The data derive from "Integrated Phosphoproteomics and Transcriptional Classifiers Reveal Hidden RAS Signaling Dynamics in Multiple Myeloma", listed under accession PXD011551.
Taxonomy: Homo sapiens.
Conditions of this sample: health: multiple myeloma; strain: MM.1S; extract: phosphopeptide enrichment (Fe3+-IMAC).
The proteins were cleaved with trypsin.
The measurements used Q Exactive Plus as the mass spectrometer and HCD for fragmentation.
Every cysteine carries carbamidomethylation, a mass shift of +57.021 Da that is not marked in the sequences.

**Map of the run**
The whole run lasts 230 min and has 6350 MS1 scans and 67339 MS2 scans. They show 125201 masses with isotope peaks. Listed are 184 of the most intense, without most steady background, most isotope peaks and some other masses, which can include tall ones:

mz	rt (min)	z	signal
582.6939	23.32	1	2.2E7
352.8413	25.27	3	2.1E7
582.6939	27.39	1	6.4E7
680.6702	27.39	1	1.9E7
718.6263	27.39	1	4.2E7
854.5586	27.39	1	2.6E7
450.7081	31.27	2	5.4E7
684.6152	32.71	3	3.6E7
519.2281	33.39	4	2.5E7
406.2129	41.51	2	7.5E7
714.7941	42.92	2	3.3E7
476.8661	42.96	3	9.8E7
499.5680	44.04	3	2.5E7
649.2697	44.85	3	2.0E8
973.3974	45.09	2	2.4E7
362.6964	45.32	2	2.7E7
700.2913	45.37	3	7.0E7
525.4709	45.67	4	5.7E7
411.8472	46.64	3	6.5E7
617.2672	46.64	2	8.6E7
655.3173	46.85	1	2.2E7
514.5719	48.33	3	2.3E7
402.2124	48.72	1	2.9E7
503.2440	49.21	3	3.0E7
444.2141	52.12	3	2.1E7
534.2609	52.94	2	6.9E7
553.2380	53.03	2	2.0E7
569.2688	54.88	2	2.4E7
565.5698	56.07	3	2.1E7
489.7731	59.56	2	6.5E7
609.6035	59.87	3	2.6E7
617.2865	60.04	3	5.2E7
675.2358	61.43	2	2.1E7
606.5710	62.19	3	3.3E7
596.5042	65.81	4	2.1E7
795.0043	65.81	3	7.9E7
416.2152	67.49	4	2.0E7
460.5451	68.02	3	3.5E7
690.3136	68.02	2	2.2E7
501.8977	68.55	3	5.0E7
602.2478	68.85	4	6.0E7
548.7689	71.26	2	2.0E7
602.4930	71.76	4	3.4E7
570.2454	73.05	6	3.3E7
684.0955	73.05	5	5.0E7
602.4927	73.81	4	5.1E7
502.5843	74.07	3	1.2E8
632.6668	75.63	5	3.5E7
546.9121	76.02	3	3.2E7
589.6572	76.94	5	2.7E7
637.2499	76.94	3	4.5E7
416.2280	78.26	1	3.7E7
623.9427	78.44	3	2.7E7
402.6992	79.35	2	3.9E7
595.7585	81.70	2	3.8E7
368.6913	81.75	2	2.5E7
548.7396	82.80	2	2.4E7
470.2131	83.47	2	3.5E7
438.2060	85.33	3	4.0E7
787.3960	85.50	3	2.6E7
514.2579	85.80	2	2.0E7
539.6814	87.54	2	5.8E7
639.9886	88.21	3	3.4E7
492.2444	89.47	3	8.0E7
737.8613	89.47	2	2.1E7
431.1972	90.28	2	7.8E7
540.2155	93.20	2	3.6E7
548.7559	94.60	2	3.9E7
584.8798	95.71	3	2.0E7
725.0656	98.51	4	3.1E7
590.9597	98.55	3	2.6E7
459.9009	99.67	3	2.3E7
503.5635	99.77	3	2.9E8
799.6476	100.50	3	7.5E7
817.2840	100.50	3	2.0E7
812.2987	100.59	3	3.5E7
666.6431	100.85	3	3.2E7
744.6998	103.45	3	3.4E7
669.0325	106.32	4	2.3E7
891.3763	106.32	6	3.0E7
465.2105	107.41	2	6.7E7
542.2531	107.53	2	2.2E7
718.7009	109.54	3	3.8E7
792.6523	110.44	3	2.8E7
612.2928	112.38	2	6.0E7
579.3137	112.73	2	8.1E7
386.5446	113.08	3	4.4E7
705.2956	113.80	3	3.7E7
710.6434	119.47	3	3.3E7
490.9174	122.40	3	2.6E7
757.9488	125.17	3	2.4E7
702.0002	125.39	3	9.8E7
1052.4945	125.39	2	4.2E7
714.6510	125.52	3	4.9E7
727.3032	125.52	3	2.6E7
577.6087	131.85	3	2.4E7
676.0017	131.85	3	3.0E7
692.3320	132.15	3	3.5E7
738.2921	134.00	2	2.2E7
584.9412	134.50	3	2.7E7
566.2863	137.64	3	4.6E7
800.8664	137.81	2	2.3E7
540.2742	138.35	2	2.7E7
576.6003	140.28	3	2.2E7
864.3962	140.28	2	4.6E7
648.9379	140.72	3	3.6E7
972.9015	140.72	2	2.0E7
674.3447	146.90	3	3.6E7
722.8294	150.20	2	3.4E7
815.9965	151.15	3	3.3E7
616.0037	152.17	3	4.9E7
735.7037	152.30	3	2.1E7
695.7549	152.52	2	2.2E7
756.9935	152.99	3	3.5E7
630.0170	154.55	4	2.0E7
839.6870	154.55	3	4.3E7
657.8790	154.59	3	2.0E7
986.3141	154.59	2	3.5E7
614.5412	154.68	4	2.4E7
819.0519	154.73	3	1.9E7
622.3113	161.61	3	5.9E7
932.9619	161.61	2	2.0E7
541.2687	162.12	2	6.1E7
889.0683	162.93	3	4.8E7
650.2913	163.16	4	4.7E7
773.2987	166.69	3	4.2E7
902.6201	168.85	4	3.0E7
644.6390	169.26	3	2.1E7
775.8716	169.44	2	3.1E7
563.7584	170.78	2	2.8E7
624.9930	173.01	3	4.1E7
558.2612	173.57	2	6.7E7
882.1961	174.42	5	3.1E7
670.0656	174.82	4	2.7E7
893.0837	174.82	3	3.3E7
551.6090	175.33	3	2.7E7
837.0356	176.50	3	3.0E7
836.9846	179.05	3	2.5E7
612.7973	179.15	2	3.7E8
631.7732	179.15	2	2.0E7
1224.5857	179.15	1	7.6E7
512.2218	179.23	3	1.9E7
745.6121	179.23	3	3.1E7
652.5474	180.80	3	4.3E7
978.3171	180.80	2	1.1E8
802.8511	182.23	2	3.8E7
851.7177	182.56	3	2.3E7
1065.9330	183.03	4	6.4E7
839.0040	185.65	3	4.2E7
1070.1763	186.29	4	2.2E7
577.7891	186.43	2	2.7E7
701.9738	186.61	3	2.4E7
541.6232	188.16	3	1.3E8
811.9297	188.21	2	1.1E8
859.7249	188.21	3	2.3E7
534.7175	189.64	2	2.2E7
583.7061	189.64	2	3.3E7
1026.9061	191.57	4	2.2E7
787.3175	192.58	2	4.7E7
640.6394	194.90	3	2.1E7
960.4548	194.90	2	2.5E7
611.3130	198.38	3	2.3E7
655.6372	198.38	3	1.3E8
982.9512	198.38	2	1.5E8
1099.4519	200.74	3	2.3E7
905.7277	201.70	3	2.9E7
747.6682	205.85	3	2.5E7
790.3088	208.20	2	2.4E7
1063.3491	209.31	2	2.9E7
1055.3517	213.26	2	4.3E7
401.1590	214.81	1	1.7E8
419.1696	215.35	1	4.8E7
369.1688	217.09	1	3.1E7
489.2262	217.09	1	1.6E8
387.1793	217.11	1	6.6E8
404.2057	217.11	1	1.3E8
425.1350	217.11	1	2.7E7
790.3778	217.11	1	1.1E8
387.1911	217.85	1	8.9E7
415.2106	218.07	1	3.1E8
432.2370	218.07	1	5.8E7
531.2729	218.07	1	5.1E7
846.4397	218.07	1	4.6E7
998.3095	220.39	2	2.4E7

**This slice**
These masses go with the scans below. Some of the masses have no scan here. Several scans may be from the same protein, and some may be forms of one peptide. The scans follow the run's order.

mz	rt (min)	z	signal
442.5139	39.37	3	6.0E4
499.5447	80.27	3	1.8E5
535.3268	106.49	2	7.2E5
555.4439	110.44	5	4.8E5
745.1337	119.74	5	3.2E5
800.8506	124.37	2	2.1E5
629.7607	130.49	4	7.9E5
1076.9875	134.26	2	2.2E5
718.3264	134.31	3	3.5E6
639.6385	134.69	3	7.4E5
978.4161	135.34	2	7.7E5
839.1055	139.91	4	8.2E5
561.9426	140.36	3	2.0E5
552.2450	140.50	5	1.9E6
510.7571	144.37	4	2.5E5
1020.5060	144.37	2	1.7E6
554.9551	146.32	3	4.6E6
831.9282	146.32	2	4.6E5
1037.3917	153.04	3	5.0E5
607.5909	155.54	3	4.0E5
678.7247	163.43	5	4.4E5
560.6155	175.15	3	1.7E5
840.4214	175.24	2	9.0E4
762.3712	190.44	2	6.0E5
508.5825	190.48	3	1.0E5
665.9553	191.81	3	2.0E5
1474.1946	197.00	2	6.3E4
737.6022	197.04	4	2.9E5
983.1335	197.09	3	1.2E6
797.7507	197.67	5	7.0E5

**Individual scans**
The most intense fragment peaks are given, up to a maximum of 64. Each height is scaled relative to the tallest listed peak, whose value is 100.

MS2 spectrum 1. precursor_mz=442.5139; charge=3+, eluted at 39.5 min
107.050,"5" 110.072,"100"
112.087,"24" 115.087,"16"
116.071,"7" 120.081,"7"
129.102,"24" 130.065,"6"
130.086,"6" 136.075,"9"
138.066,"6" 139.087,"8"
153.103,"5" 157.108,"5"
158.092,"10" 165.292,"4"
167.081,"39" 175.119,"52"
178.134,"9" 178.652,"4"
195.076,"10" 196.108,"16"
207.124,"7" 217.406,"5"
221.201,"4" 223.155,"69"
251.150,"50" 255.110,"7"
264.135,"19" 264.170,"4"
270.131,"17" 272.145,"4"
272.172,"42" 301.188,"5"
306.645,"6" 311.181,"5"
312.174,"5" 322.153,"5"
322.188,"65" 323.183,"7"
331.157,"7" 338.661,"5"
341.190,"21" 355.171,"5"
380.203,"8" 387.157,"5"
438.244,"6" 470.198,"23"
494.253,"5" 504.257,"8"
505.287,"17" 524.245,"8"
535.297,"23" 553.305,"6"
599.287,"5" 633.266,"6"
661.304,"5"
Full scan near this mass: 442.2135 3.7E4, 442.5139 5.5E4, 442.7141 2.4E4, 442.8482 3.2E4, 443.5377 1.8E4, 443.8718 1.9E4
Labelled peaks: 175.119 y1; 322.188 y2; 524.245 y4; 661.304 y5; 331.157 y5++; 470.198 y7++; 387.157 b3; 157.108 y1-H2O; 158.092 y1-NH3; 322.153 y5-H2O++; 255.110 b2-NH3; 110.072 imm H; 112.087 imm R-NH3; 120.081 imm F
Proposed peptide: DRDT[+79.9663]PHSDFR
Posterior probability: 0.98
Alternative assignments: none close
Protein: RNA-binding protein 6 (RBM6, P78332)

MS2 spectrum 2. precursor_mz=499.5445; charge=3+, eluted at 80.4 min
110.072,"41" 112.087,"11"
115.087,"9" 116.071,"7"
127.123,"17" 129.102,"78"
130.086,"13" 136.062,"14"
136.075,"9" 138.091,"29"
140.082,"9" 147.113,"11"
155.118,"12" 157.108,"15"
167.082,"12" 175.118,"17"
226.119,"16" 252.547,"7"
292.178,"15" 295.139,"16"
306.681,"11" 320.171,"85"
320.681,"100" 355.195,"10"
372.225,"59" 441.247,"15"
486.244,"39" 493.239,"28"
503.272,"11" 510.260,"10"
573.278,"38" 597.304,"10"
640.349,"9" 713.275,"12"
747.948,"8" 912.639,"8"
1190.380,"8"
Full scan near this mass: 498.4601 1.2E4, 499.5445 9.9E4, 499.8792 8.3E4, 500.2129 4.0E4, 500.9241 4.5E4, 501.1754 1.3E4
Labelled peaks: 147.113 y1; 138.091 y2++; 372.225 y3; 713.275 y6; 320.171 b2; 129.102 y1-H2O; 130.086 y1-NH3; 355.195 y3-NH3; 441.247 y4-H3PO4; 486.244 b4-H3PO4; 573.278 b5-H3PO4; 292.178 a2; 226.119 internal PQ; 112.087 imm R-NH3; 136.075 imm Y
Proposed peptide: RYPS[+79.9663]SISSS[+79.9663]PQK
Posterior probability: 0.25
Alternative assignments: RYPSSIS[+79.9663]SS[+79.9663]PQK (confidence 0.25); RYPSS[+79.9663]ISSS[+79.9663]PQK (confidence 0.15); RYPS[+79.9663]SIS[+79.9663]SSPQK (confidence 0.10)
Localization is not certain.
Protein: Ubiquitin-associated protein 2-like (UBAP2L, Q14157), if the peptide is right

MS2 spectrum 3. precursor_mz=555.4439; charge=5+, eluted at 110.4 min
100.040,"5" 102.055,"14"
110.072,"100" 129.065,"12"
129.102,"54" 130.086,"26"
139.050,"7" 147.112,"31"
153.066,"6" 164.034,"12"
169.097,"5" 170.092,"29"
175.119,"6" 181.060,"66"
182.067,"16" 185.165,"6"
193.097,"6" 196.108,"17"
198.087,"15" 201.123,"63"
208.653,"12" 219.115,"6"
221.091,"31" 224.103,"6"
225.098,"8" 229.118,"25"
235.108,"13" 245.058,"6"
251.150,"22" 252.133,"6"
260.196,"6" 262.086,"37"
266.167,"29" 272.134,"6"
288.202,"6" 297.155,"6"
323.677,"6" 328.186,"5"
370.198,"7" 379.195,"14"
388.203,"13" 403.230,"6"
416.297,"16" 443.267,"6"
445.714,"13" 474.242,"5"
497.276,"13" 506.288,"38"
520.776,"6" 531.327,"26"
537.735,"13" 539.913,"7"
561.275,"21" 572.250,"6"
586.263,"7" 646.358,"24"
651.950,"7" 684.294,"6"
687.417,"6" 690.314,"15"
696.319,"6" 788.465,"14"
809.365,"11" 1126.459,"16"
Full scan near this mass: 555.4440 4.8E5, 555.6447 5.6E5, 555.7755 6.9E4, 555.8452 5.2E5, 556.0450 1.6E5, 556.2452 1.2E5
Labelled peaks: 147.112 y1; 260.196 y2; 416.297 y3; 208.653 y3++; 531.327 y4; 266.167 y4++; 646.358 y5; 323.677 y5++; 388.203 y6++; 445.714 y7++; 262.086 b2; 129.102 y1-H2O; 130.086 y1-NH3; 379.195 y6-H2O++; 537.735 y9-H3PO4++; 198.087 b2-CH4SO; 245.058 b2-NH3; 297.155 b3-CH4SO; 328.186 internal VDL; 102.055 imm E; 110.072 imm H
Proposed peptide: NM[+15.9949]VDLVNTHHLHSSS[+79.9663]DDEDDRLK
Posterior probability: 0.40
Alternative assignments: NM[+15.9949]VDLVNTHHLHS[+79.9663]SSDDEDDRLK (confidence 0.25); NM[+15.9949]VDLVNTHHLHSS[+79.9663]SDDEDDRLK (confidence 0.15); NM[+15.9949]VDLVNT[+79.9663]HHLHSSSDDEDDRLK (confidence 0.10)
Localization is not certain.
Protein: Serine/threonine-protein phosphatase 6 regulatory subunit 1 (PPP6R1, Q9UPN7)

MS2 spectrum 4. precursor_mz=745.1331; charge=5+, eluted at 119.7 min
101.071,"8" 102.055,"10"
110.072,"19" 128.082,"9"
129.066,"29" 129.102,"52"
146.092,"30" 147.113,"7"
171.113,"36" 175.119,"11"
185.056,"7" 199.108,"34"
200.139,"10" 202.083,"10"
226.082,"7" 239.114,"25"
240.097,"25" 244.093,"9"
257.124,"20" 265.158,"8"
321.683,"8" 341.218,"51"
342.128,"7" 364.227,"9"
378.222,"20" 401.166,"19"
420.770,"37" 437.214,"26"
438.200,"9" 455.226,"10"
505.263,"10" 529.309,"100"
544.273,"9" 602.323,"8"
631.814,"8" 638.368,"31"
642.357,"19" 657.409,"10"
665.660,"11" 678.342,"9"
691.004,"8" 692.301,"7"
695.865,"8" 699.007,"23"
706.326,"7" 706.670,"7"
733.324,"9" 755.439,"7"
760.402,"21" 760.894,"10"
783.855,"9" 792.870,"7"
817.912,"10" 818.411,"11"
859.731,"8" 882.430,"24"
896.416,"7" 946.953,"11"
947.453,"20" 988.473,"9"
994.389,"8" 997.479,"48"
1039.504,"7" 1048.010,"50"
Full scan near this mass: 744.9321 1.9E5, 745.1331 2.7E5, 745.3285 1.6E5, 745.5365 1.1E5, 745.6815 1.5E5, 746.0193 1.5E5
Labelled peaks: 175.119 y1; 529.309 y5; 265.158 y5++; 657.409 y6; 638.368 y11++; 760.402 y13++; 817.912 y14++; 882.430 y15++; 946.953 y16++; 997.479 y17++; 1048.010 y18++; 699.007 y18+++; 257.124 b2; 455.226 b4; 988.473 y17-H2O++; 1039.504 y18-NH3++; 239.114 b2-H2O; 240.097 b2-NH3; 437.214 b4-H2O; 438.200 b4-NH3; 101.071 a1; 171.113 internal PT-CO; 199.108 internal PT; 202.083 internal SN; 102.055 imm E; 110.072 imm H; 818.411 y14++ isotope; 947.453 y16++ isotope
Proposed peptide: QQPTPTS[+79.9663]DSSSDSNLTTEEDEDRPEVHKPISGR isolated at M+2
Posterior probability: 0.20
Alternative assignments: QQPTPTSDS[+79.9663]SSDSNLTTEEDEDRPEVHKPISGR isolated at M+2 (confidence 0.15); QQPTPTSDSS[+79.9663]SDSNLTTEEDEDRPEVHKPISGR isolated at M+2 (confidence 0.15); QQPTPTSDSSS[+79.9663]DSNLTTEEDEDRPEVHKPISGR isolated at M+2 (confidence 0.15)
Localization is not certain.
Protein: T-lymphocyte surface antigen Ly-9 (LY9, Q9HBG7), if the peptide is right

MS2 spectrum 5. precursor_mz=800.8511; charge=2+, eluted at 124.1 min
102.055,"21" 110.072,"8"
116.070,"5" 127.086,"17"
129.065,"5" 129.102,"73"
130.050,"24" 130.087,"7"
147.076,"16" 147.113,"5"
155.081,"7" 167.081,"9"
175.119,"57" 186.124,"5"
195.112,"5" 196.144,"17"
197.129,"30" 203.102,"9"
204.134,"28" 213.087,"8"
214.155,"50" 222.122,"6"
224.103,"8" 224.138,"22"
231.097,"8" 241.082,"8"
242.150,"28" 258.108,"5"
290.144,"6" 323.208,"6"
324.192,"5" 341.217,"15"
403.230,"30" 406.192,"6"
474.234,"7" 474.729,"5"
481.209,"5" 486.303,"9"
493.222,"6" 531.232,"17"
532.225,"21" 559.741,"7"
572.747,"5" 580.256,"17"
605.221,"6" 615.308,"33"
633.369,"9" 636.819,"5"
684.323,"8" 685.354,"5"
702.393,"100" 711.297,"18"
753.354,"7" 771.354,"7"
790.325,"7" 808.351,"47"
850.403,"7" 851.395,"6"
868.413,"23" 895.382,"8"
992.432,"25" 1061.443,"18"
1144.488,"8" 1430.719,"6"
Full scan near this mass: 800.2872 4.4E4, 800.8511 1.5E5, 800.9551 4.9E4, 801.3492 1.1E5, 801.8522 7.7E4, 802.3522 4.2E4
Labelled peaks: 147.113 y1; 204.134 y2; 406.192 y4; 493.222 y5; 580.256 y6; 711.297 y7; 808.351 y8; 895.382 y9; 992.432 y10; 242.150 b2; 341.217 b3; 129.102 y1-H2O; 130.087 y1-NH3; 186.124 y2-H2O; 531.232 y11-H3PO4++; 224.138 b2-H2O; 323.208 b3-H2O; 324.192 b3-NH3; 214.155 a2; 605.221 internal PMSSSD
Proposed peptide: QLVTS[+79.9663]PSPMSSSDGK
Posterior probability: 0.99
Alternative assignments: none close
Protein: DNA-binding protein RFX7 (RFX7, Q2KHR2)

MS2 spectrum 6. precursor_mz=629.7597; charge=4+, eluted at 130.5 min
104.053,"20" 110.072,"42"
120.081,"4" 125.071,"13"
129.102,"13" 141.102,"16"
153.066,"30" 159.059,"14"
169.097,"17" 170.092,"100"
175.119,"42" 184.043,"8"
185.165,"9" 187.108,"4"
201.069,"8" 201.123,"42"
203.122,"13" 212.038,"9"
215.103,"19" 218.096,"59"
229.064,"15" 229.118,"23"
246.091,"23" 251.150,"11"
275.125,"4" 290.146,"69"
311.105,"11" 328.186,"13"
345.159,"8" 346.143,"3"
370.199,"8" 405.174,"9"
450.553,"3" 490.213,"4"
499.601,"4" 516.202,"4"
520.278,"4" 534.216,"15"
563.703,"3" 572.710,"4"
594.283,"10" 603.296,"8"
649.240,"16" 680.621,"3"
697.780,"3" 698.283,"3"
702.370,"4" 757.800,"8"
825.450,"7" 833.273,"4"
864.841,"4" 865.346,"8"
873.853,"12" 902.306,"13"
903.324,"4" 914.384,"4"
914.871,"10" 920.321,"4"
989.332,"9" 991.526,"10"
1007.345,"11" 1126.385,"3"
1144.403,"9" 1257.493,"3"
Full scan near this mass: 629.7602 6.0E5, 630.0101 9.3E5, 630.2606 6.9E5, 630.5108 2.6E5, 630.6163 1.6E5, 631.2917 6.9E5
Labelled peaks: 175.119 y1; 290.146 y2; 405.174 y3; 534.216 y4; 649.240 y5; 246.091 b2; 345.159 b3; 516.202 y4-H2O; 920.321 y8-H3PO4; 1144.403 y10-H3PO4; 572.710 y10-H3PO4++; 1257.493 y11-H3PO4; 697.780 y12-H3PO4++; 873.853 y15-H3PO4++; 229.064 b2-NH3; 218.096 a2; 187.108 internal VD-CO; 201.123 internal DL-CO; 215.103 internal VD; 229.118 internal DL; 251.150 internal HL; 275.125 internal HH; 328.186 internal VDL; 346.143 internal MVD; 490.213 internal NTHH; 104.053 imm M; 110.072 imm H; 698.283 y12-H3PO4++ isotope
Proposed peptide: NMVDLVNTHHLHSSS[+79.9663]DDEDDR
Posterior probability: 0.55
Alternative assignments: NMVDLVNTHHLHSS[+79.9663]SDDEDDR (confidence 0.35); NMVDLVNTHHLHS[+79.9663]SSDDEDDR (confidence 0.10)
Localization is not certain.
Protein: Serine/threonine-protein phosphatase 6 regulatory subunit 1 (PPP6R1, Q9UPN7)

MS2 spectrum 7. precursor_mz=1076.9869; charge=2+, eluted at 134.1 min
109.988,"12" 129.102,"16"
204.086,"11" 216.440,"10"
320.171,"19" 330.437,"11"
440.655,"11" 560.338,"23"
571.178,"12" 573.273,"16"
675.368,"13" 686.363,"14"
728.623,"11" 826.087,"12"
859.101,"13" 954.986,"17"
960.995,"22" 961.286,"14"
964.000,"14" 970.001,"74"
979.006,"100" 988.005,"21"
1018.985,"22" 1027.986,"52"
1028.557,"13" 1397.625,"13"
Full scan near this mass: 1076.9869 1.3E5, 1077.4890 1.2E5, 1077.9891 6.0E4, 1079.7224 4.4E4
Labelled peaks: 560.338 y5; 675.368 y6; 1028.557 y9; 320.171 b2; 129.102 y1-H2O; 573.273 b5-H3PO4; 686.363 b6-H3PO4; 1027.986 parent-H3PO4++
Proposed peptide: RYPSS[+79.9663]ISSS[+79.9663]PQKDLTQAK
Posterior probability: 0.30
Alternative assignments: RYPS[+79.9663]SISSS[+79.9663]PQKDLTQAK (confidence 0.15); RYPSS[+79.9663]ISS[+79.9663]SPQKDLTQAK (confidence 0.10); RYPSS[+79.9663]IS[+79.9663]SSPQKDLTQAK (confidence 0.10)
Localization is not certain.
Protein: Ubiquitin-associated protein 2-like (UBAP2L, Q14157), if the peptide is right

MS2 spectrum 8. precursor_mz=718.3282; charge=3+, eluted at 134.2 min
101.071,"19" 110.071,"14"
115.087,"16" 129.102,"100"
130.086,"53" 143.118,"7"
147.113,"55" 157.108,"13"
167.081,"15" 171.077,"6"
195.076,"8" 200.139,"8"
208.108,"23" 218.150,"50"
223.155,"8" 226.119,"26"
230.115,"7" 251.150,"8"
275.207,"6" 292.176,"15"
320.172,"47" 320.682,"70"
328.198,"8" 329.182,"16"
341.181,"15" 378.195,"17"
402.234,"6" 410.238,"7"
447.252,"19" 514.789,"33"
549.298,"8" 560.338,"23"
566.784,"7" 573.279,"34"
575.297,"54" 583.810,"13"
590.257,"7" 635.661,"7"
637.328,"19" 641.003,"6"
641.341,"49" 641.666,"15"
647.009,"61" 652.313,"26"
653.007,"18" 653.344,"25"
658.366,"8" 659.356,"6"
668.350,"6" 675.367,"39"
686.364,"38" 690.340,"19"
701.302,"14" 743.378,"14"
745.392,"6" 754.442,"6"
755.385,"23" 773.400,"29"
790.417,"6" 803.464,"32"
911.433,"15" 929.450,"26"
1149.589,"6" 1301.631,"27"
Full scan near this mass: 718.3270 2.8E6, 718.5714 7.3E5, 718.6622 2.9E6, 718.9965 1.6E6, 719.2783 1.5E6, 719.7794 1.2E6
Labelled peaks: 147.113 y1; 218.150 y2; 447.252 y4; 560.338 y5; 675.367 y6; 803.464 y7; 402.234 y7++; 514.789 y9++; 320.172 b2; 129.102 y1-H2O; 130.086 y1-NH3; 200.139 y2-H2O; 328.198 y3-H2O; 329.182 y3-NH3; 549.298 y10-H3PO4++; 573.279 b5-H3PO4; 686.364 b6-H3PO4; 773.400 b7-H3PO4; 292.176 a2; 101.071 imm Q
Proposed peptide: RYPSS[+79.9663]ISSS[+79.9663]PQKDLTQAK
Posterior probability: 0.55
Alternative assignments: RYPS[+79.9663]SISSS[+79.9663]PQKDLTQAK (confidence 0.25); RYPSSIS[+79.9663]SS[+79.9663]PQKDLTQAK (confidence 0.05)
Localization is not certain.
Protein: Ubiquitin-associated protein 2-like (UBAP2L, Q14157)

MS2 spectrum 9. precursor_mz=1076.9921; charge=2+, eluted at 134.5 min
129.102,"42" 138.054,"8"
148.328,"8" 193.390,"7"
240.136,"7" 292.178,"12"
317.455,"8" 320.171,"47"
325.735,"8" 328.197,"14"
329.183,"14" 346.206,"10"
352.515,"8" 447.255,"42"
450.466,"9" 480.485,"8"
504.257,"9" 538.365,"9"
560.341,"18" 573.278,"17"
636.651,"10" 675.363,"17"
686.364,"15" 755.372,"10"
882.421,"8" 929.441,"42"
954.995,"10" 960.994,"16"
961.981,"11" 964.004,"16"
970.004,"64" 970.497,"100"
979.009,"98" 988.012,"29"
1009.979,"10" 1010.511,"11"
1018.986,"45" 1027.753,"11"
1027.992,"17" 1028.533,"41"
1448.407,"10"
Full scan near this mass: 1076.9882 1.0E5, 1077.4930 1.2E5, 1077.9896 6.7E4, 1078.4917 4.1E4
Labelled peaks: 346.206 y3; 447.255 y4; 560.341 y5; 675.363 y6; 320.171 b2; 504.257 b4; 129.102 y1-H2O; 328.197 y3-H2O; 329.183 y3-NH3; 573.278 b5-H3PO4; 686.364 b6-H3PO4; 292.178 a2; 1027.992 parent-H3PO4++
Proposed peptide: RYPSS[+79.9663]ISS[+79.9663]SPQKDLTQAK
Posterior probability: 0.25
Alternative assignments: RYPSS[+79.9663]IS[+79.9663]SSPQKDLTQAK (confidence 0.25); RYPSS[+79.9663]ISSS[+79.9663]PQKDLTQAK (confidence 0.20)
Localization is not certain.
Protein: Ubiquitin-associated protein 2-like (UBAP2L, Q14157), if the peptide is right

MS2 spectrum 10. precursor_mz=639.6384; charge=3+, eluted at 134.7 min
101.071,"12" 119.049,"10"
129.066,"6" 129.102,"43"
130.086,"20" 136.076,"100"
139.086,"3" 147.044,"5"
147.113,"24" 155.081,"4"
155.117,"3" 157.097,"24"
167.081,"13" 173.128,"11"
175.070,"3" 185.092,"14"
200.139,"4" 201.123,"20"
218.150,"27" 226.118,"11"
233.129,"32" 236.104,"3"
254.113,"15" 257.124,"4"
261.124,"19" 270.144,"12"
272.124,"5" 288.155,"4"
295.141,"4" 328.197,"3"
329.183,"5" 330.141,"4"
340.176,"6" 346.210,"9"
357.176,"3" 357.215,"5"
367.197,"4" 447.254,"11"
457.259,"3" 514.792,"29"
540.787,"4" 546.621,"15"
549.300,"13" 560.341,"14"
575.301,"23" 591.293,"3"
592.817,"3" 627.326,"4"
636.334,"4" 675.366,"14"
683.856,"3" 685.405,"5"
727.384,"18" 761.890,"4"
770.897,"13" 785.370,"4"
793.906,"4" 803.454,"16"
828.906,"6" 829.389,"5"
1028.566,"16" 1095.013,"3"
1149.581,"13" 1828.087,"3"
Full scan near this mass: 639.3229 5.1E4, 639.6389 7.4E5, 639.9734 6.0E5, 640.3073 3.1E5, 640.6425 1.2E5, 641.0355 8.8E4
Labelled peaks: 147.113 y1; 218.150 y2; 346.210 y3; 447.254 y4; 560.341 y5; 675.366 y6; 803.454 y7; 1028.566 y9; 514.792 y9++; 785.370 y14++; 828.906 y15++; 261.124 b2; 129.102 y1-H2O; 130.086 y1-NH3; 200.139 y2-H2O; 201.123 y2-NH3; 328.197 y3-H2O; 329.183 y3-NH3; 457.259 y8-H2O++; 549.300 y10-H3PO4++; 592.817 y11-H3PO4++; 636.334 y12-H3PO4++; 330.141 b3-H2O; 233.129 a2; 157.097 internal PS-CO; 167.081 internal PS-H2O; 175.070 internal SS; 185.092 internal PS; 226.118 internal PQ; 254.113 internal PSS-H2O; 270.144 internal SSI-H2O; 272.124 internal PSS; 288.155 internal SSI; 357.215 internal KDL; 101.071 imm Q; 136.076 imm Y
Proposed peptide: YPSSISSS[+79.9663]PQKDLTQAK
Posterior probability: 0.95
Alternative assignments: none close
Protein: Ubiquitin-associated protein 2-like (UBAP2L, Q14157)

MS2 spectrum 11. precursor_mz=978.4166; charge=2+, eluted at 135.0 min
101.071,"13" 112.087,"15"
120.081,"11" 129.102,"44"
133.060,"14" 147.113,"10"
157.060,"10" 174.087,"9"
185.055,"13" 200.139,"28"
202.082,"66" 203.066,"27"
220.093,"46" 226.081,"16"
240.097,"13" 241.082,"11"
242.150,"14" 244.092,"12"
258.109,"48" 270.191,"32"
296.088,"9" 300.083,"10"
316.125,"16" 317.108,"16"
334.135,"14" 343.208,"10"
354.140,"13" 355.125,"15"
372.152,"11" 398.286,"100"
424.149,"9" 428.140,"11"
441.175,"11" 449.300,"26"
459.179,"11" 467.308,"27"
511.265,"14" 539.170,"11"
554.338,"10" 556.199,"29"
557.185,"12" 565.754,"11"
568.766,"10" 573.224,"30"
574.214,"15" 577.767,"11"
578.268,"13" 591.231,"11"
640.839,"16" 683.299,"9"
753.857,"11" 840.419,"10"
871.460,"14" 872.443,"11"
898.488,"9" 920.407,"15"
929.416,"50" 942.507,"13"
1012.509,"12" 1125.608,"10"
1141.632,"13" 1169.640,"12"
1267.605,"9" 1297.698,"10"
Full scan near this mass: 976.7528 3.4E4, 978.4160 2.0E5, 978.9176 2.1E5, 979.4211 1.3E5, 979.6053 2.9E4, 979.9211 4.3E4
Labelled peaks: 133.060 y1; 220.093 y2; 334.135 y3; 591.231 y5; 270.191 b2; 398.286 b3; 683.299 b11++; 202.082 y2-H2O; 203.066 y2-NH3; 316.125 y3-H2O; 317.108 y3-NH3; 573.224 y5-H2O; 574.214 y5-NH3; 467.308 b4-H3PO4; 554.338 b5-H3PO4; 577.767 b10-H3PO4++; 1267.605 b11-H3PO4; 226.081 internal EN-H2O; 240.097 internal QE-H2O; 242.150 internal IQ; 244.092 internal EN; 258.109 internal QE; 354.140 internal QEN-H2O; 372.152 internal QEN; 459.179 internal QENS; 101.071 imm Q; 112.087 imm R-NH3; 120.081 imm F; 578.268 b10-H3PO4++ isotope
Proposed peptide: RLKS[+79.9663]STS[+79.9663]FANIQENSN
Posterior probability: 0.40
Alternative assignments: RLKSS[+79.9663]TS[+79.9663]FANIQENSN (confidence 0.20); RLKS[+79.9663]ST[+79.9663]SFANIQENSN (confidence 0.15); RLKSST[+79.9663]S[+79.9663]FANIQENSN (confidence 0.10)
Localization is not certain.
Protein: Osteopetrosis-associated transmembrane protein 1 (OSTM1, Q86WC4)

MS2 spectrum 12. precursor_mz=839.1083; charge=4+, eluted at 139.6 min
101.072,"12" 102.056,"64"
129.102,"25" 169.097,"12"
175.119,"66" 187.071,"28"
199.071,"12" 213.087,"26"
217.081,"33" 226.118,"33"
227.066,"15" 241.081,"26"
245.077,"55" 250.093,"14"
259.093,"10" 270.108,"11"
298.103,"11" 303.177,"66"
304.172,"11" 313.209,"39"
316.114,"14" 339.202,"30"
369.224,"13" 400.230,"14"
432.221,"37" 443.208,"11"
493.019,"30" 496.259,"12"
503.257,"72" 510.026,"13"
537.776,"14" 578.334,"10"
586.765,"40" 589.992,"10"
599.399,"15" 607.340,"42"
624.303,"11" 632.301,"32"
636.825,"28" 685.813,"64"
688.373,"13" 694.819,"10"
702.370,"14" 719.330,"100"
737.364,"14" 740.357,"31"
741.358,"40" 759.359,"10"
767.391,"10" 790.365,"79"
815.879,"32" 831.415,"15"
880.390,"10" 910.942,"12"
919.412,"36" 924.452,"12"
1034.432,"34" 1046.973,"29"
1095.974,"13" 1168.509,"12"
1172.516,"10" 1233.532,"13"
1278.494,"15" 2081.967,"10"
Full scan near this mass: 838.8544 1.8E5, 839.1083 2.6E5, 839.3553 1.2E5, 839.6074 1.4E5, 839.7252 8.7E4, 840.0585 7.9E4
Labelled peaks: 175.119 y1; 303.177 y3; 432.221 y4; 503.257 y5; 632.301 y6; 719.330 y7; 790.365 y8; 919.412 y9; 1034.432 y10; 1278.494 y12; 313.209 b2; 694.819 b13++; 815.879 b15++; 880.390 b16++; 607.340 b6-H3PO4; 304.172 b6-H3PO4++; 443.208 b8-H2O++; 496.259 b10-H3PO4++; 1172.516 b11-H2O; 586.765 b11-H2O++; 685.813 b13-H2O++; 702.370 b14-H3PO4++; 831.415 b16-H3PO4++; 924.452 b18-H3PO4++; 1168.509 b22-H3PO4++; 187.071 internal GE; 199.071 internal SE-H2O; 217.081 internal SE; 226.118 internal PGA; 227.066 internal ED-H2O; 241.081 internal EE-H2O; 245.077 internal ED; 259.093 internal EE; 298.103 internal EEG-H2O; 316.114 internal EEG; 102.056 imm E
Proposed peptide: RRPGAS[+79.9663]PTGETPTIEEGEEDEDEASEAEGAR isolated at M+1
Posterior probability: 0.98
Alternative assignments: none close
Protein: Anion exchange protein 2 (SLC4A2, P04920)

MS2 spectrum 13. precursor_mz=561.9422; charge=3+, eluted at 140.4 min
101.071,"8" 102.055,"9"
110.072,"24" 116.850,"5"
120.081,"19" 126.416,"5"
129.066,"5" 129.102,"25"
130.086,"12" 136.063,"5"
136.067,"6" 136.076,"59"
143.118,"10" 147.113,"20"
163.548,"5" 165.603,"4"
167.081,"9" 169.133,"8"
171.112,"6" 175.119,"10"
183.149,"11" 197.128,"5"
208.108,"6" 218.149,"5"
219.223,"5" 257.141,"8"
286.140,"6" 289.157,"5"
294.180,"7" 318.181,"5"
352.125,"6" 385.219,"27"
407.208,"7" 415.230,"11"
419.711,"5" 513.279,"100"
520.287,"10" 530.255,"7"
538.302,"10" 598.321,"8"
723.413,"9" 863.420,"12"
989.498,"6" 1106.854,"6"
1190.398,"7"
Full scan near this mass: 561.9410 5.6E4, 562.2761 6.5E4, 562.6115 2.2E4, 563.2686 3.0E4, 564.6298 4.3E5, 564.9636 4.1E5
Labelled peaks: 147.113 y1; 218.149 y2; 385.219 b3; 513.279 b4; 257.141 b4++; 723.413 b6; 129.102 y1-H2O; 130.086 y1-NH3; 415.230 y5-H3PO4; 530.255 y6-H3PO4; 863.420 y9-H3PO4; 120.081 b2-NH3++; 143.118 internal GL-CO; 171.112 internal GL; 286.140 internal GLD; 101.071 imm Q; 102.055 imm E; 136.076 imm Y
Proposed peptide: RVEQPLYGLDGS[+79.9663]AAK
Posterior probability: 0.98
Alternative assignments: none close
Protein: Serine/threonine-protein kinase tousled-like 2 (TLK2, Q86UE8)

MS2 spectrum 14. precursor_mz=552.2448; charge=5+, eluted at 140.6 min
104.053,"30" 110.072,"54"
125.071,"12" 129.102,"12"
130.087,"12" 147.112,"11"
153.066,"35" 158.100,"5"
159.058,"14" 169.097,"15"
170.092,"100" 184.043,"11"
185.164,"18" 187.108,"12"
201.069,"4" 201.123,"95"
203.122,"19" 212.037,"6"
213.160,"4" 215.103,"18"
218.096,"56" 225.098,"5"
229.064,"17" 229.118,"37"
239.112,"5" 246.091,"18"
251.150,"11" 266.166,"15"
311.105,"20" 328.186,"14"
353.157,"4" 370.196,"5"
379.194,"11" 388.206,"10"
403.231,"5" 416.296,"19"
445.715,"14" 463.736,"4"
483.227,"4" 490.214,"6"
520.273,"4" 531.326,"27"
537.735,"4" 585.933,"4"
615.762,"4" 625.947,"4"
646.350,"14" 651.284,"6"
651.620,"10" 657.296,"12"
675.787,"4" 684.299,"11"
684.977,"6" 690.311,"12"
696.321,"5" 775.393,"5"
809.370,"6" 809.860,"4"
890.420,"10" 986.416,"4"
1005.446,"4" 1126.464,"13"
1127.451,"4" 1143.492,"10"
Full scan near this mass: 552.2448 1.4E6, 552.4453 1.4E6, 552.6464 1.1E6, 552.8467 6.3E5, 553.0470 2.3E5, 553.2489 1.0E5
Labelled peaks: 147.112 y1; 416.296 y3; 531.326 y4; 266.166 y4++; 646.350 y5; 775.393 y6; 890.420 y7; 445.715 y7++; 1005.446 y8; 986.416 y16++; 246.091 b2; 129.102 y1-H2O; 130.087 y1-NH3; 379.194 y6-H2O++; 537.735 y9-H3PO4++; 229.064 b2-NH3; 218.096 a2; 328.186 internal VDL; 353.157 internal NTH; 388.206 internal HHL; 490.214 internal NTHH; 104.053 imm M; 110.072 imm H
Proposed peptide: NMVDLVNTHHLHSSS[+79.9663]DDEDDRLK
Posterior probability: 0.50
Alternative assignments: NMVDLVNTHHLHS[+79.9663]SSDDEDDRLK (confidence 0.20); NMVDLVNTHHLHSS[+79.9663]SDDEDDRLK (confidence 0.10); NMVDLVNT[+79.9663]HHLHSSSDDEDDRLK (confidence 0.05)
Localization is not certain.
Protein: Serine/threonine-protein phosphatase 6 regulatory subunit 1 (PPP6R1, Q9UPN7)

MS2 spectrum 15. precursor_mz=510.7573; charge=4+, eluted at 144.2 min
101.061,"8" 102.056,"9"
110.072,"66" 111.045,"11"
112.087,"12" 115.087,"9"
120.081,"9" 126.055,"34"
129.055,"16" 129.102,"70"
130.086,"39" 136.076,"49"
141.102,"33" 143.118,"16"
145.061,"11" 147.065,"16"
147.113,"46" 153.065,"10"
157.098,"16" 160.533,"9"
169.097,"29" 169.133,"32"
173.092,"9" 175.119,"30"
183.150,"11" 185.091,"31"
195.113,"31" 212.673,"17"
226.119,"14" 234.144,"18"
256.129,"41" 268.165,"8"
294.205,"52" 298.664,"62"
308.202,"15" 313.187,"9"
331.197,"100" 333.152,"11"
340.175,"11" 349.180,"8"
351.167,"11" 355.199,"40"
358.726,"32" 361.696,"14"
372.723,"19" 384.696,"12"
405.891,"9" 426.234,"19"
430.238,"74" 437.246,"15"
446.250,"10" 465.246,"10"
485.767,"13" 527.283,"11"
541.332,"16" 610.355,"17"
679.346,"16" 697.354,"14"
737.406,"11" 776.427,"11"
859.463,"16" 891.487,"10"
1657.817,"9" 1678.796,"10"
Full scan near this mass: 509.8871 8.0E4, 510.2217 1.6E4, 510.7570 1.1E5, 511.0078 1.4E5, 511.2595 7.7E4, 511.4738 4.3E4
Labelled peaks: 147.113 y1; 234.144 y2; 331.197 y3; 541.332 y5; 185.091 b2; 256.129 b3; 355.199 b4; 426.234 b5; 527.283 b6; 129.102 y1-H2O; 130.086 y1-NH3; 313.187 y3-H2O; 610.355 y6-H3PO4; 891.487 y9-H3PO4; 446.250 y9-H3PO4++; 697.354 b8-H2O; 157.098 a2; 268.165 internal PAV
Proposed peptide: SPAVATSTAAPPPPSS[+79.9663]PLPSK
Posterior probability: 0.85
Alternative assignments: SPAVATSTAAPPPPS[+79.9663]SPLPSK (confidence 0.05)
Localization is not certain.
Protein: Ubiquitin-associated protein 2-like (UBAP2L, Q14157)

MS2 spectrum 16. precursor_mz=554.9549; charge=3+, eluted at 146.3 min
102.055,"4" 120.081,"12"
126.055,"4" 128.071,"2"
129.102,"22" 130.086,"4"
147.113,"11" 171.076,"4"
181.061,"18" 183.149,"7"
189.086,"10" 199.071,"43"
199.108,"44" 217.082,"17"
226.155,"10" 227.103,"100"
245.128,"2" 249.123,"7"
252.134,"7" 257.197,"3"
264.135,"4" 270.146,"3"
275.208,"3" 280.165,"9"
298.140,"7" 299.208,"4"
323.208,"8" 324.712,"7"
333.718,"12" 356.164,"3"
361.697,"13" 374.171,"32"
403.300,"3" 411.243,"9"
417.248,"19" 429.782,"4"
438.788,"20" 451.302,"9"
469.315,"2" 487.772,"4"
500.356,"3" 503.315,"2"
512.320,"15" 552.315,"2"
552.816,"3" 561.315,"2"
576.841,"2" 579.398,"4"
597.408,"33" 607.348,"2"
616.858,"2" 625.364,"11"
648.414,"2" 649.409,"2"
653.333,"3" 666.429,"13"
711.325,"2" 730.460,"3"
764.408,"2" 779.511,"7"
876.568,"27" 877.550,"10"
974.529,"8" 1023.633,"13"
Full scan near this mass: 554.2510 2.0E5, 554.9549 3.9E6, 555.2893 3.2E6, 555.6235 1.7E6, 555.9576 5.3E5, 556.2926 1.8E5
Labelled peaks: 147.113 y1; 275.208 y2; 403.300 y3; 500.356 y4; 597.408 y5; 299.208 y5++; 764.408 y6; 487.772 y8++; 561.315 y9++; 217.082 b2; 129.102 y1-H2O; 130.086 y1-NH3; 257.197 y2-H2O; 666.429 y6-H3PO4; 333.718 y6-H3PO4++; 779.511 y7-H3PO4; 876.568 y8-H3PO4; 438.788 y8-H3PO4++; 1023.633 y9-H3PO4; 512.320 y9-H3PO4++; 576.841 y10-H3PO4++; 625.364 y11-H3PO4++; 199.071 b2-H2O; 298.140 b3-H2O; 102.055 a1; 189.086 a2; 199.108 internal PE-CO; 226.155 internal PK; 227.103 internal PE; 245.128 internal FP; 323.208 internal PPK; 374.171 internal PEF; 451.302 internal PPKK; 120.081 imm F
Proposed peptide: ESVPEFPLS[+79.9663]PPKKK
Posterior probability: 0.99
Alternative assignments: none close
Protein: Stathmin (STMN1, P16949)

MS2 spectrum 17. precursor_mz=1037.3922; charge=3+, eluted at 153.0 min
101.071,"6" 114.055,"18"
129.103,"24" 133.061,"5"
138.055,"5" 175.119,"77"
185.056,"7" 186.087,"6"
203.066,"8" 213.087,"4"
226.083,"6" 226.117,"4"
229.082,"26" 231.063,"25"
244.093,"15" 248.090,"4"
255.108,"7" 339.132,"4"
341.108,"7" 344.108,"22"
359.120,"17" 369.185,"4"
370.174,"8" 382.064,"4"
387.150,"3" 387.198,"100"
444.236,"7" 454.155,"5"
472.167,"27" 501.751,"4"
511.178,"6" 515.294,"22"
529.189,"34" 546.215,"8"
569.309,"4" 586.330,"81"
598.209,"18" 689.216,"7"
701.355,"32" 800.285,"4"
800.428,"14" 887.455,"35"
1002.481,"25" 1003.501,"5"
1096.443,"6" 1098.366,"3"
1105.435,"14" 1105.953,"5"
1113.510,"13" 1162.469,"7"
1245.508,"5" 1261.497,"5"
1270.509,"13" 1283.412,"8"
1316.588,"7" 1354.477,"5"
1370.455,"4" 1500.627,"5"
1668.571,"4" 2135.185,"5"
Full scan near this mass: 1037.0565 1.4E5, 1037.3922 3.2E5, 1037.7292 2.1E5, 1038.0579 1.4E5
Labelled peaks: 175.119 y1; 387.198 y3; 515.294 y4; 586.330 y5; 701.355 y6; 800.428 y7; 369.185 y3-H2O; 370.174 y3-NH3; 569.309 y5-NH3; 1113.510 y10-H3PO4; 186.087 internal QG; 203.066 internal DD-CO; 213.087 internal PD; 231.063 internal DD; 244.093 internal DQ; 359.120 internal DDQ; 387.150 internal EEQ; 101.071 imm Q
Proposed peptide: ADDQGCIEEQGVEDS[+79.9663]ANEDS[+79.9663]VDAKPDR isolated at M+1
Posterior probability: 0.80
Alternative assignments: ADDQGCIEEQGVEDS[+79.9663]AN[+0.9840]EDS[+79.9663]VDAKPDR (confidence 0.10)
Either deamidation, or the instrument picked a heavier isotope.
Protein: Caspase-7 (CASP7, P55210)

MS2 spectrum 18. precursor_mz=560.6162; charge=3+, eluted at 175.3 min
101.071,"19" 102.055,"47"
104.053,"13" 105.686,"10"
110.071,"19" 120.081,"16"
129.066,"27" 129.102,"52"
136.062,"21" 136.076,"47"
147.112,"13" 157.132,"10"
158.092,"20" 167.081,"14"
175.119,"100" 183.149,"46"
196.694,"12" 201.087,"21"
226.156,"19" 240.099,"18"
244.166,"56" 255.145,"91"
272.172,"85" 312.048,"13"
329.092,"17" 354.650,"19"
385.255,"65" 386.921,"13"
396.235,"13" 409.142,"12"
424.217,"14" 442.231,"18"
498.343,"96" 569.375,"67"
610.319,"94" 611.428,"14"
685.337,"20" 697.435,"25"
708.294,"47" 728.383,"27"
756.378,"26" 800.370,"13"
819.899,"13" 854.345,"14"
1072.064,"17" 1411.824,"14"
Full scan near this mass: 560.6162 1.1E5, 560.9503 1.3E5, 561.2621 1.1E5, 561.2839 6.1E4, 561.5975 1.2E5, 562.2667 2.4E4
Labelled peaks: 175.119 y1; 272.172 y2; 385.255 y3; 498.343 y4; 569.375 y5; 697.435 y6; 158.092 y1-NH3; 255.145 y2-NH3; 396.235 b4-H3PO4; 708.294 b6-H2O; 354.650 b6-H2O++; 685.337 b7-H3PO4; 756.378 b8-H3PO4; 129.066 internal GA; 201.087 internal AE; 442.231 internal EQAL; 101.071 imm Q; 102.055 imm E; 104.053 imm M
Proposed peptide: RIGS[+79.9663]MTGAEQALLPR
Posterior probability: 0.85
Alternative assignments: RIGSMT[+79.9663]GAEQALLPR (confidence 0.10)
Localization is not certain.
Protein: Anion exchange protein 2 (SLC4A2, P04920)

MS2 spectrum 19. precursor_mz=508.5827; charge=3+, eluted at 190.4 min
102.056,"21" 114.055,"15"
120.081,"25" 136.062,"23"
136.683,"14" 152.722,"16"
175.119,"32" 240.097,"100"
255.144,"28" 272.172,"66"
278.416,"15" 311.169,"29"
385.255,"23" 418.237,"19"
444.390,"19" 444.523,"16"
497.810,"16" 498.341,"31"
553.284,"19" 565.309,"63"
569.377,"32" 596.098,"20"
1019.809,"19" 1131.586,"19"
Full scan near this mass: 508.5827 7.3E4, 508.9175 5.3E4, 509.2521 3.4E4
Against scan 18, this peptide measures about 156.10 Da lighter. Shared peaks include that scan's y1, y2, y3, y4 and y5.
Labelled peaks: 175.119 y1; 272.172 y2; 385.255 y3; 498.341 y4; 569.377 y5; 255.144 y2-NH3; 102.056 imm E
Proposed peptide: IGS[+79.9663]MTGAEQALLPR
Posterior probability: 0.60
Alternative assignments: IGSMT[+79.9663]GAEQALLPR (confidence 0.30)
Localization is not certain.
Protein: Anion exchange protein 2 (SLC4A2, P04920)

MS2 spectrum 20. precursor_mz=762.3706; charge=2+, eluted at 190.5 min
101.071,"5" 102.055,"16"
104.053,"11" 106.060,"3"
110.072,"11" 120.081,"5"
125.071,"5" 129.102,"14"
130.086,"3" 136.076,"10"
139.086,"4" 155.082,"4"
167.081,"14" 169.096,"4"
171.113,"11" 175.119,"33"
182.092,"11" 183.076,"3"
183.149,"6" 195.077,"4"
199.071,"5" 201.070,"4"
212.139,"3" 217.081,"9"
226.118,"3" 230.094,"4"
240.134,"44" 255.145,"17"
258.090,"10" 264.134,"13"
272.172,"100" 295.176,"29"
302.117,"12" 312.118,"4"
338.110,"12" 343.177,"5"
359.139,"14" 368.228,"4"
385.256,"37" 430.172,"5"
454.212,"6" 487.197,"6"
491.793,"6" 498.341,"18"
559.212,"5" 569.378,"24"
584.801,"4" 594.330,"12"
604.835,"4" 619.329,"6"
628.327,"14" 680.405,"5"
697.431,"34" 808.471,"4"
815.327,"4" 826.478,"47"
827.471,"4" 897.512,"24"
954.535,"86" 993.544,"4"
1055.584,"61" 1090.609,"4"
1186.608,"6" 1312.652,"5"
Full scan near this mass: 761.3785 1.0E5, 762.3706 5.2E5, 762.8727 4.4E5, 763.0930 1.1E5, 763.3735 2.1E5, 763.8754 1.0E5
Compared with scan 18, this peptide measures about 156.10 Da lighter. The peaks in common include scan 18's y1, y2, y3, y4, y5 and y6.
Labelled peaks: 175.119 y1; 272.172 y2; 385.256 y3; 498.341 y4; 569.378 y5; 697.431 y6; 826.478 y7; 897.512 y8; 954.535 y9; 1055.584 y10; 1186.608 y11; 171.113 b2; 338.110 b3; 255.145 y2-NH3; 368.228 y3-NH3; 680.405 y6-NH3; 808.471 y7-H2O; 584.801 y11-H2O++; 628.327 y12-H3PO4++; 1312.652 y13-H3PO4; 240.134 b3-H3PO4; 101.071 imm Q; 102.055 imm E; 104.053 imm M
Proposed peptide: IGS[+79.9663]MTGAEQALLPR
Posterior probability: 0.99
Alternative assignments: none close
Protein: Anion exchange protein 2 (SLC4A2, P04920)

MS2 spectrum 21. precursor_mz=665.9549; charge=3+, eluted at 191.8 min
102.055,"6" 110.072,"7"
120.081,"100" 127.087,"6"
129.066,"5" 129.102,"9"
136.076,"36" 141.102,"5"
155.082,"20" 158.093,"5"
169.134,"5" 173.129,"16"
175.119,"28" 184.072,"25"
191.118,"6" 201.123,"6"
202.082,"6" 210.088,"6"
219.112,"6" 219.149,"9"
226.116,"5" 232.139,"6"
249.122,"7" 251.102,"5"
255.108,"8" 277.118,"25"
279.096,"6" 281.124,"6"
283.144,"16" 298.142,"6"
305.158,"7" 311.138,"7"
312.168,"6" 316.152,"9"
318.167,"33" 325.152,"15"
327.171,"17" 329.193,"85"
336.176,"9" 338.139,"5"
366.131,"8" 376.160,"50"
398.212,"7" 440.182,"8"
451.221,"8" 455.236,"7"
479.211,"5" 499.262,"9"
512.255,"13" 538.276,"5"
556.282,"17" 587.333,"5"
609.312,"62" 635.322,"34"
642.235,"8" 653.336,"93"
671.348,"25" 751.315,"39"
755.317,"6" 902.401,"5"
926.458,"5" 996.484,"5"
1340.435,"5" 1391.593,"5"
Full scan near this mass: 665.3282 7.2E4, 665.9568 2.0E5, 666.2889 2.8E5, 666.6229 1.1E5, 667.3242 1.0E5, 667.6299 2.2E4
Labelled peaks: 175.119 y1; 232.139 y2; 329.193 y3; 751.315 y7; 376.160 y7++; 201.123 b2; 316.152 b3; 479.211 b4; 755.317 b6; 902.401 b7; 158.093 y1-NH3; 312.168 y3-NH3; 398.212 y4-H3PO4; 499.262 y5-H3PO4; 556.282 y6-H3PO4; 653.336 y7-H3PO4; 327.171 y7-H3PO4++; 996.484 y12-H3PO4; 298.142 b3-H2O; 173.129 a2; 451.221 a4; 127.087 internal PG-CO; 129.066 internal AG; 155.082 internal PG; 184.072 internal GGS-H2O; 191.118 internal FA-CO; 202.082 internal GGS; 219.112 internal FA; 249.122 internal FE-CO; 251.102 internal DY-CO; 277.118 internal FE; 279.096 internal DY; 283.144 internal YF-CO; 311.138 internal YF; 366.131 internal SDY; 440.182 internal YFE; 102.055 imm E; 120.081 imm F; 136.076 imm Y
Proposed peptide: ISDYFEFAGGSAPGTS[+79.9663]PGR
Posterior probability: 0.95
Alternative assignments: none close
Protein: Serine/threonine-protein kinase tousled-like 2 (TLK2, Q86UE8)

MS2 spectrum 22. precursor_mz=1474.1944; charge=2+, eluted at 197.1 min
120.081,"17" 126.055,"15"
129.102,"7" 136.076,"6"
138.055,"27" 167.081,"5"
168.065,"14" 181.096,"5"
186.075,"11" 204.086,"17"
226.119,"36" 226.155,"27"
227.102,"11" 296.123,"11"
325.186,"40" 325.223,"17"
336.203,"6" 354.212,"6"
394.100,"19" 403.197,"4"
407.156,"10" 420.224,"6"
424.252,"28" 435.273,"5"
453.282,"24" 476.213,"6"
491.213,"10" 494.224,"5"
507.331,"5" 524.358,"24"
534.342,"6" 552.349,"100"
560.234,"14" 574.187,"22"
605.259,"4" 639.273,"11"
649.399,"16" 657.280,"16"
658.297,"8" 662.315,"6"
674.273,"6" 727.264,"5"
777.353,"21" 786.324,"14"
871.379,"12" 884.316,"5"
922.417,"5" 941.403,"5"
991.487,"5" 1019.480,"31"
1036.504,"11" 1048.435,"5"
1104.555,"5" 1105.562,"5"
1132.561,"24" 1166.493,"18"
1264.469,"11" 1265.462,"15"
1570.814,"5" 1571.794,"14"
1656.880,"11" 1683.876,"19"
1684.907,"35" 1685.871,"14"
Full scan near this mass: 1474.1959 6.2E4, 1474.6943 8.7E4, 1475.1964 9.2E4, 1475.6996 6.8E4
Labelled peaks: 871.379 y7; 1264.469 y10; 226.155 b2; 354.212 b3; 453.282 b4; 552.349 b5; 649.399 b6; 1570.814 b14; 1683.876 b15; 1166.493 y10-H3PO4; 336.203 b3-H2O; 435.273 b4-H2O; 534.342 b5-H2O; 325.186 internal PQV; 394.100 internal PES[+79.9663]; 407.156 internal YEN; 420.224 internal PPPQ; 424.252 internal PQVV; 491.213 internal PTYE; 120.081 imm F; 136.076 imm Y; 1265.462 y10 isotope
Proposed peptide: KPQVVPPPQQNDLEIPES[+79.9663]PTYENFT
Posterior probability: 0.90
Alternative assignments: none close
Protein: T-lymphocyte surface antigen Ly-9 (LY9, Q9HBG7)

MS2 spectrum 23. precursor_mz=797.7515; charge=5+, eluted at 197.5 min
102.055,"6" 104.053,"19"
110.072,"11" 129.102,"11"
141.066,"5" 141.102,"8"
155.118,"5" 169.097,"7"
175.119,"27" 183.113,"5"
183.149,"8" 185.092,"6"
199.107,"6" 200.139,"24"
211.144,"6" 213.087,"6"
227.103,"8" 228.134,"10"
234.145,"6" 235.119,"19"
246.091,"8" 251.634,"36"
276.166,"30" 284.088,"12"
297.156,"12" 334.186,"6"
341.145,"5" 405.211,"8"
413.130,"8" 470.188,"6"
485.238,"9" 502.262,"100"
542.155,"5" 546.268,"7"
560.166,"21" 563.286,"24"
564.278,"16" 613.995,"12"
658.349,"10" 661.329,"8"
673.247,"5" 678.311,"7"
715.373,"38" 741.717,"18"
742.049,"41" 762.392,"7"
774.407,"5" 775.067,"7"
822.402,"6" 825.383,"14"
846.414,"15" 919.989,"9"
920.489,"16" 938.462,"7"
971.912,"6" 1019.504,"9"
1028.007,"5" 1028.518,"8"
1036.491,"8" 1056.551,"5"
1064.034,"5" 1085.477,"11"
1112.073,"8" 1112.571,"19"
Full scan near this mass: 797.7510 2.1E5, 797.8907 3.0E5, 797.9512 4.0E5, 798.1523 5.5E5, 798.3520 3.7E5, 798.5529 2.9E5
Labelled peaks: 175.119 y1; 276.166 y2; 405.211 y3; 502.262 y4; 251.634 y4++; 658.349 y6; 715.373 y7; 846.414 y8; 1056.551 y10; 228.134 b2; 485.238 y4-NH3; 297.156 b3-H3PO4; 200.139 a2; 183.149 internal PL-CO; 185.092 internal DP-CO; 199.107 internal EP-CO; 211.144 internal PL; 213.087 internal DP; 227.103 internal EP; 235.119 internal PH; 246.091 internal MGG; 334.186 internal PHV; 102.055 imm E; 104.053 imm M; 110.072 imm H
Proposed peptide: NIS[+79.9663]AGS[+79.9663]LGSLLGHHHGQGAESDPHVT[+79.9663]EPLMGGVPETR
Posterior probability: 0.15
Alternative assignments: NIS[+79.9663]AGSLGS[+79.9663]LLGHHHGQGAESDPHVT[+79.9663]EPLMGGVPETR (confidence 0.15); NIS[+79.9663]AGSLGSLLGHHHGQGAES[+79.9663]DPHVT[+79.9663]EPLMGGVPETR (confidence 0.15); NISAGS[+79.9663]LGSLLGHHHGQGAES[+79.9663]DPHVT[+79.9663]EPLMGGVPETR (confidence 0.05)
Localization is not certain.
Protein: Anion exchange protein 2 (SLC4A2, P04920), if the peptide is right

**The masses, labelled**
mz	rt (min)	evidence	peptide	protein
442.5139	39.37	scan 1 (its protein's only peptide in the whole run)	DRDT[+79.9663]PHSDFR	RBM6 (rests on one peptide)
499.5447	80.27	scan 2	RYPS[+79.9663]SISSS[+79.9663]PQK (only a guess)	UBAP2L, if the peptide is right
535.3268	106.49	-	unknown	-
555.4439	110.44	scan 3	NM[+15.9949]VDLVNTHHLHSSS[+79.9663]DDEDDRLK (site uncertain)	PPP6R1
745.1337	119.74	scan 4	QQPTPTS[+79.9663]DSSSDSNLTTEEDEDRPEVHKPISGR isolated at M+2 (only a guess)	LY9, if the peptide is right
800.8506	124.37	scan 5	QLVTS[+79.9663]PSPMSSSDGK	RFX7
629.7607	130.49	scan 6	NMVDLVNTHHLHSSS[+79.9663]DDEDDR (site uncertain)	PPP6R1
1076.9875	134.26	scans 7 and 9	RYPSS[+79.9663]ISSS[+79.9663]PQKDLTQAK (only a guess)	UBAP2L, if the peptide is right
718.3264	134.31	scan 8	RYPSS[+79.9663]ISSS[+79.9663]PQKDLTQAK (site uncertain)	UBAP2L
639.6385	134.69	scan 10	YPSSISSS[+79.9663]PQKDLTQAK	UBAP2L
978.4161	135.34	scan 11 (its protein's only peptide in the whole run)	RLKS[+79.9663]STS[+79.9663]FANIQENSN (site uncertain)	OSTM1 (rests on one peptide)
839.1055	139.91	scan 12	RRPGAS[+79.9663]PTGETPTIEEGEEDEDEASEAEGAR isolated at M+1	SLC4A2
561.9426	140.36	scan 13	RVEQPLYGLDGS[+79.9663]AAK	TLK2
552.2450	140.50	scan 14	NMVDLVNTHHLHSSS[+79.9663]DDEDDRLK (site uncertain)	PPP6R1
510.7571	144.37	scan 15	SPAVATSTAAPPPPSS[+79.9663]PLPSK (site uncertain)	UBAP2L
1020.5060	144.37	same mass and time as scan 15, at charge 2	SPAVATSTAAPPPPSS[+79.9663]PLPSK (site uncertain)	UBAP2L
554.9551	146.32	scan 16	ESVPEFPLS[+79.9663]PPKKK	STMN1
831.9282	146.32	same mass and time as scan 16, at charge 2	ESVPEFPLS[+79.9663]PPKKK	STMN1
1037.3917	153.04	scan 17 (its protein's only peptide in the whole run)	ADDQGCIEEQGVEDS[+79.9663]ANEDS[+79.9663]VDAKPDR isolated at M+1 (uncertain)	CASP7 (rests on one peptide)
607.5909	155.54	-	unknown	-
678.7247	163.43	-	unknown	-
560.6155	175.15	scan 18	RIGS[+79.9663]MTGAEQALLPR (site uncertain)	SLC4A2
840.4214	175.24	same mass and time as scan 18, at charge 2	RIGS[+79.9663]MTGAEQALLPR (site uncertain)	SLC4A2
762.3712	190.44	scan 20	IGS[+79.9663]MTGAEQALLPR	SLC4A2
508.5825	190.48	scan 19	IGS[+79.9663]MTGAEQALLPR (site uncertain)	SLC4A2
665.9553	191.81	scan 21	ISDYFEFAGGSAPGTS[+79.9663]PGR	TLK2
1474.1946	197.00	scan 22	KPQVVPPPQQNDLEIPES[+79.9663]PTYENFT	LY9
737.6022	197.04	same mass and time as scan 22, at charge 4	KPQVVPPPQQNDLEIPES[+79.9663]PTYENFT	LY9
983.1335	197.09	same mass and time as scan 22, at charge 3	KPQVVPPPQQNDLEIPES[+79.9663]PTYENFT	LY9
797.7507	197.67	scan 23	NIS[+79.9663]AGS[+79.9663]LGSLLGHHHGQGAESDPHVT[+79.9663]EPLMGGVPETR (only a guess)	SLC4A2, if the peptide is right

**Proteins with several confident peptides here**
- Scans 3, 6 and 14: 2 peptides of Serine/threonine-protein phosphatase 6 regulatory subunit 1 (PPP6R1, Q9UPN7). These scans cover residues 517-539 of its 881 residues.
- Scans 8, 10 and 15: 3 peptides of Ubiquitin-associated protein 2-like (UBAP2L, Q14157). These scans cover residues 439-459 and 601-618 of its 1087 residues. Scans 2, 7 and 9 may belong here too.
- Scans 12, 18, 19 and 20: 3 peptides of Anion exchange protein 2 (SLC4A2, P04920). These scans cover residues 108-138 and 240-254 of its 1241 residues. Scan 23 may belong here too.
- Scans 13 and 21: 2 peptides of Serine/threonine-protein kinase tousled-like 2 (TLK2, Q86UE8). These scans cover residues 84-102 and 123-137 of its 772 residues.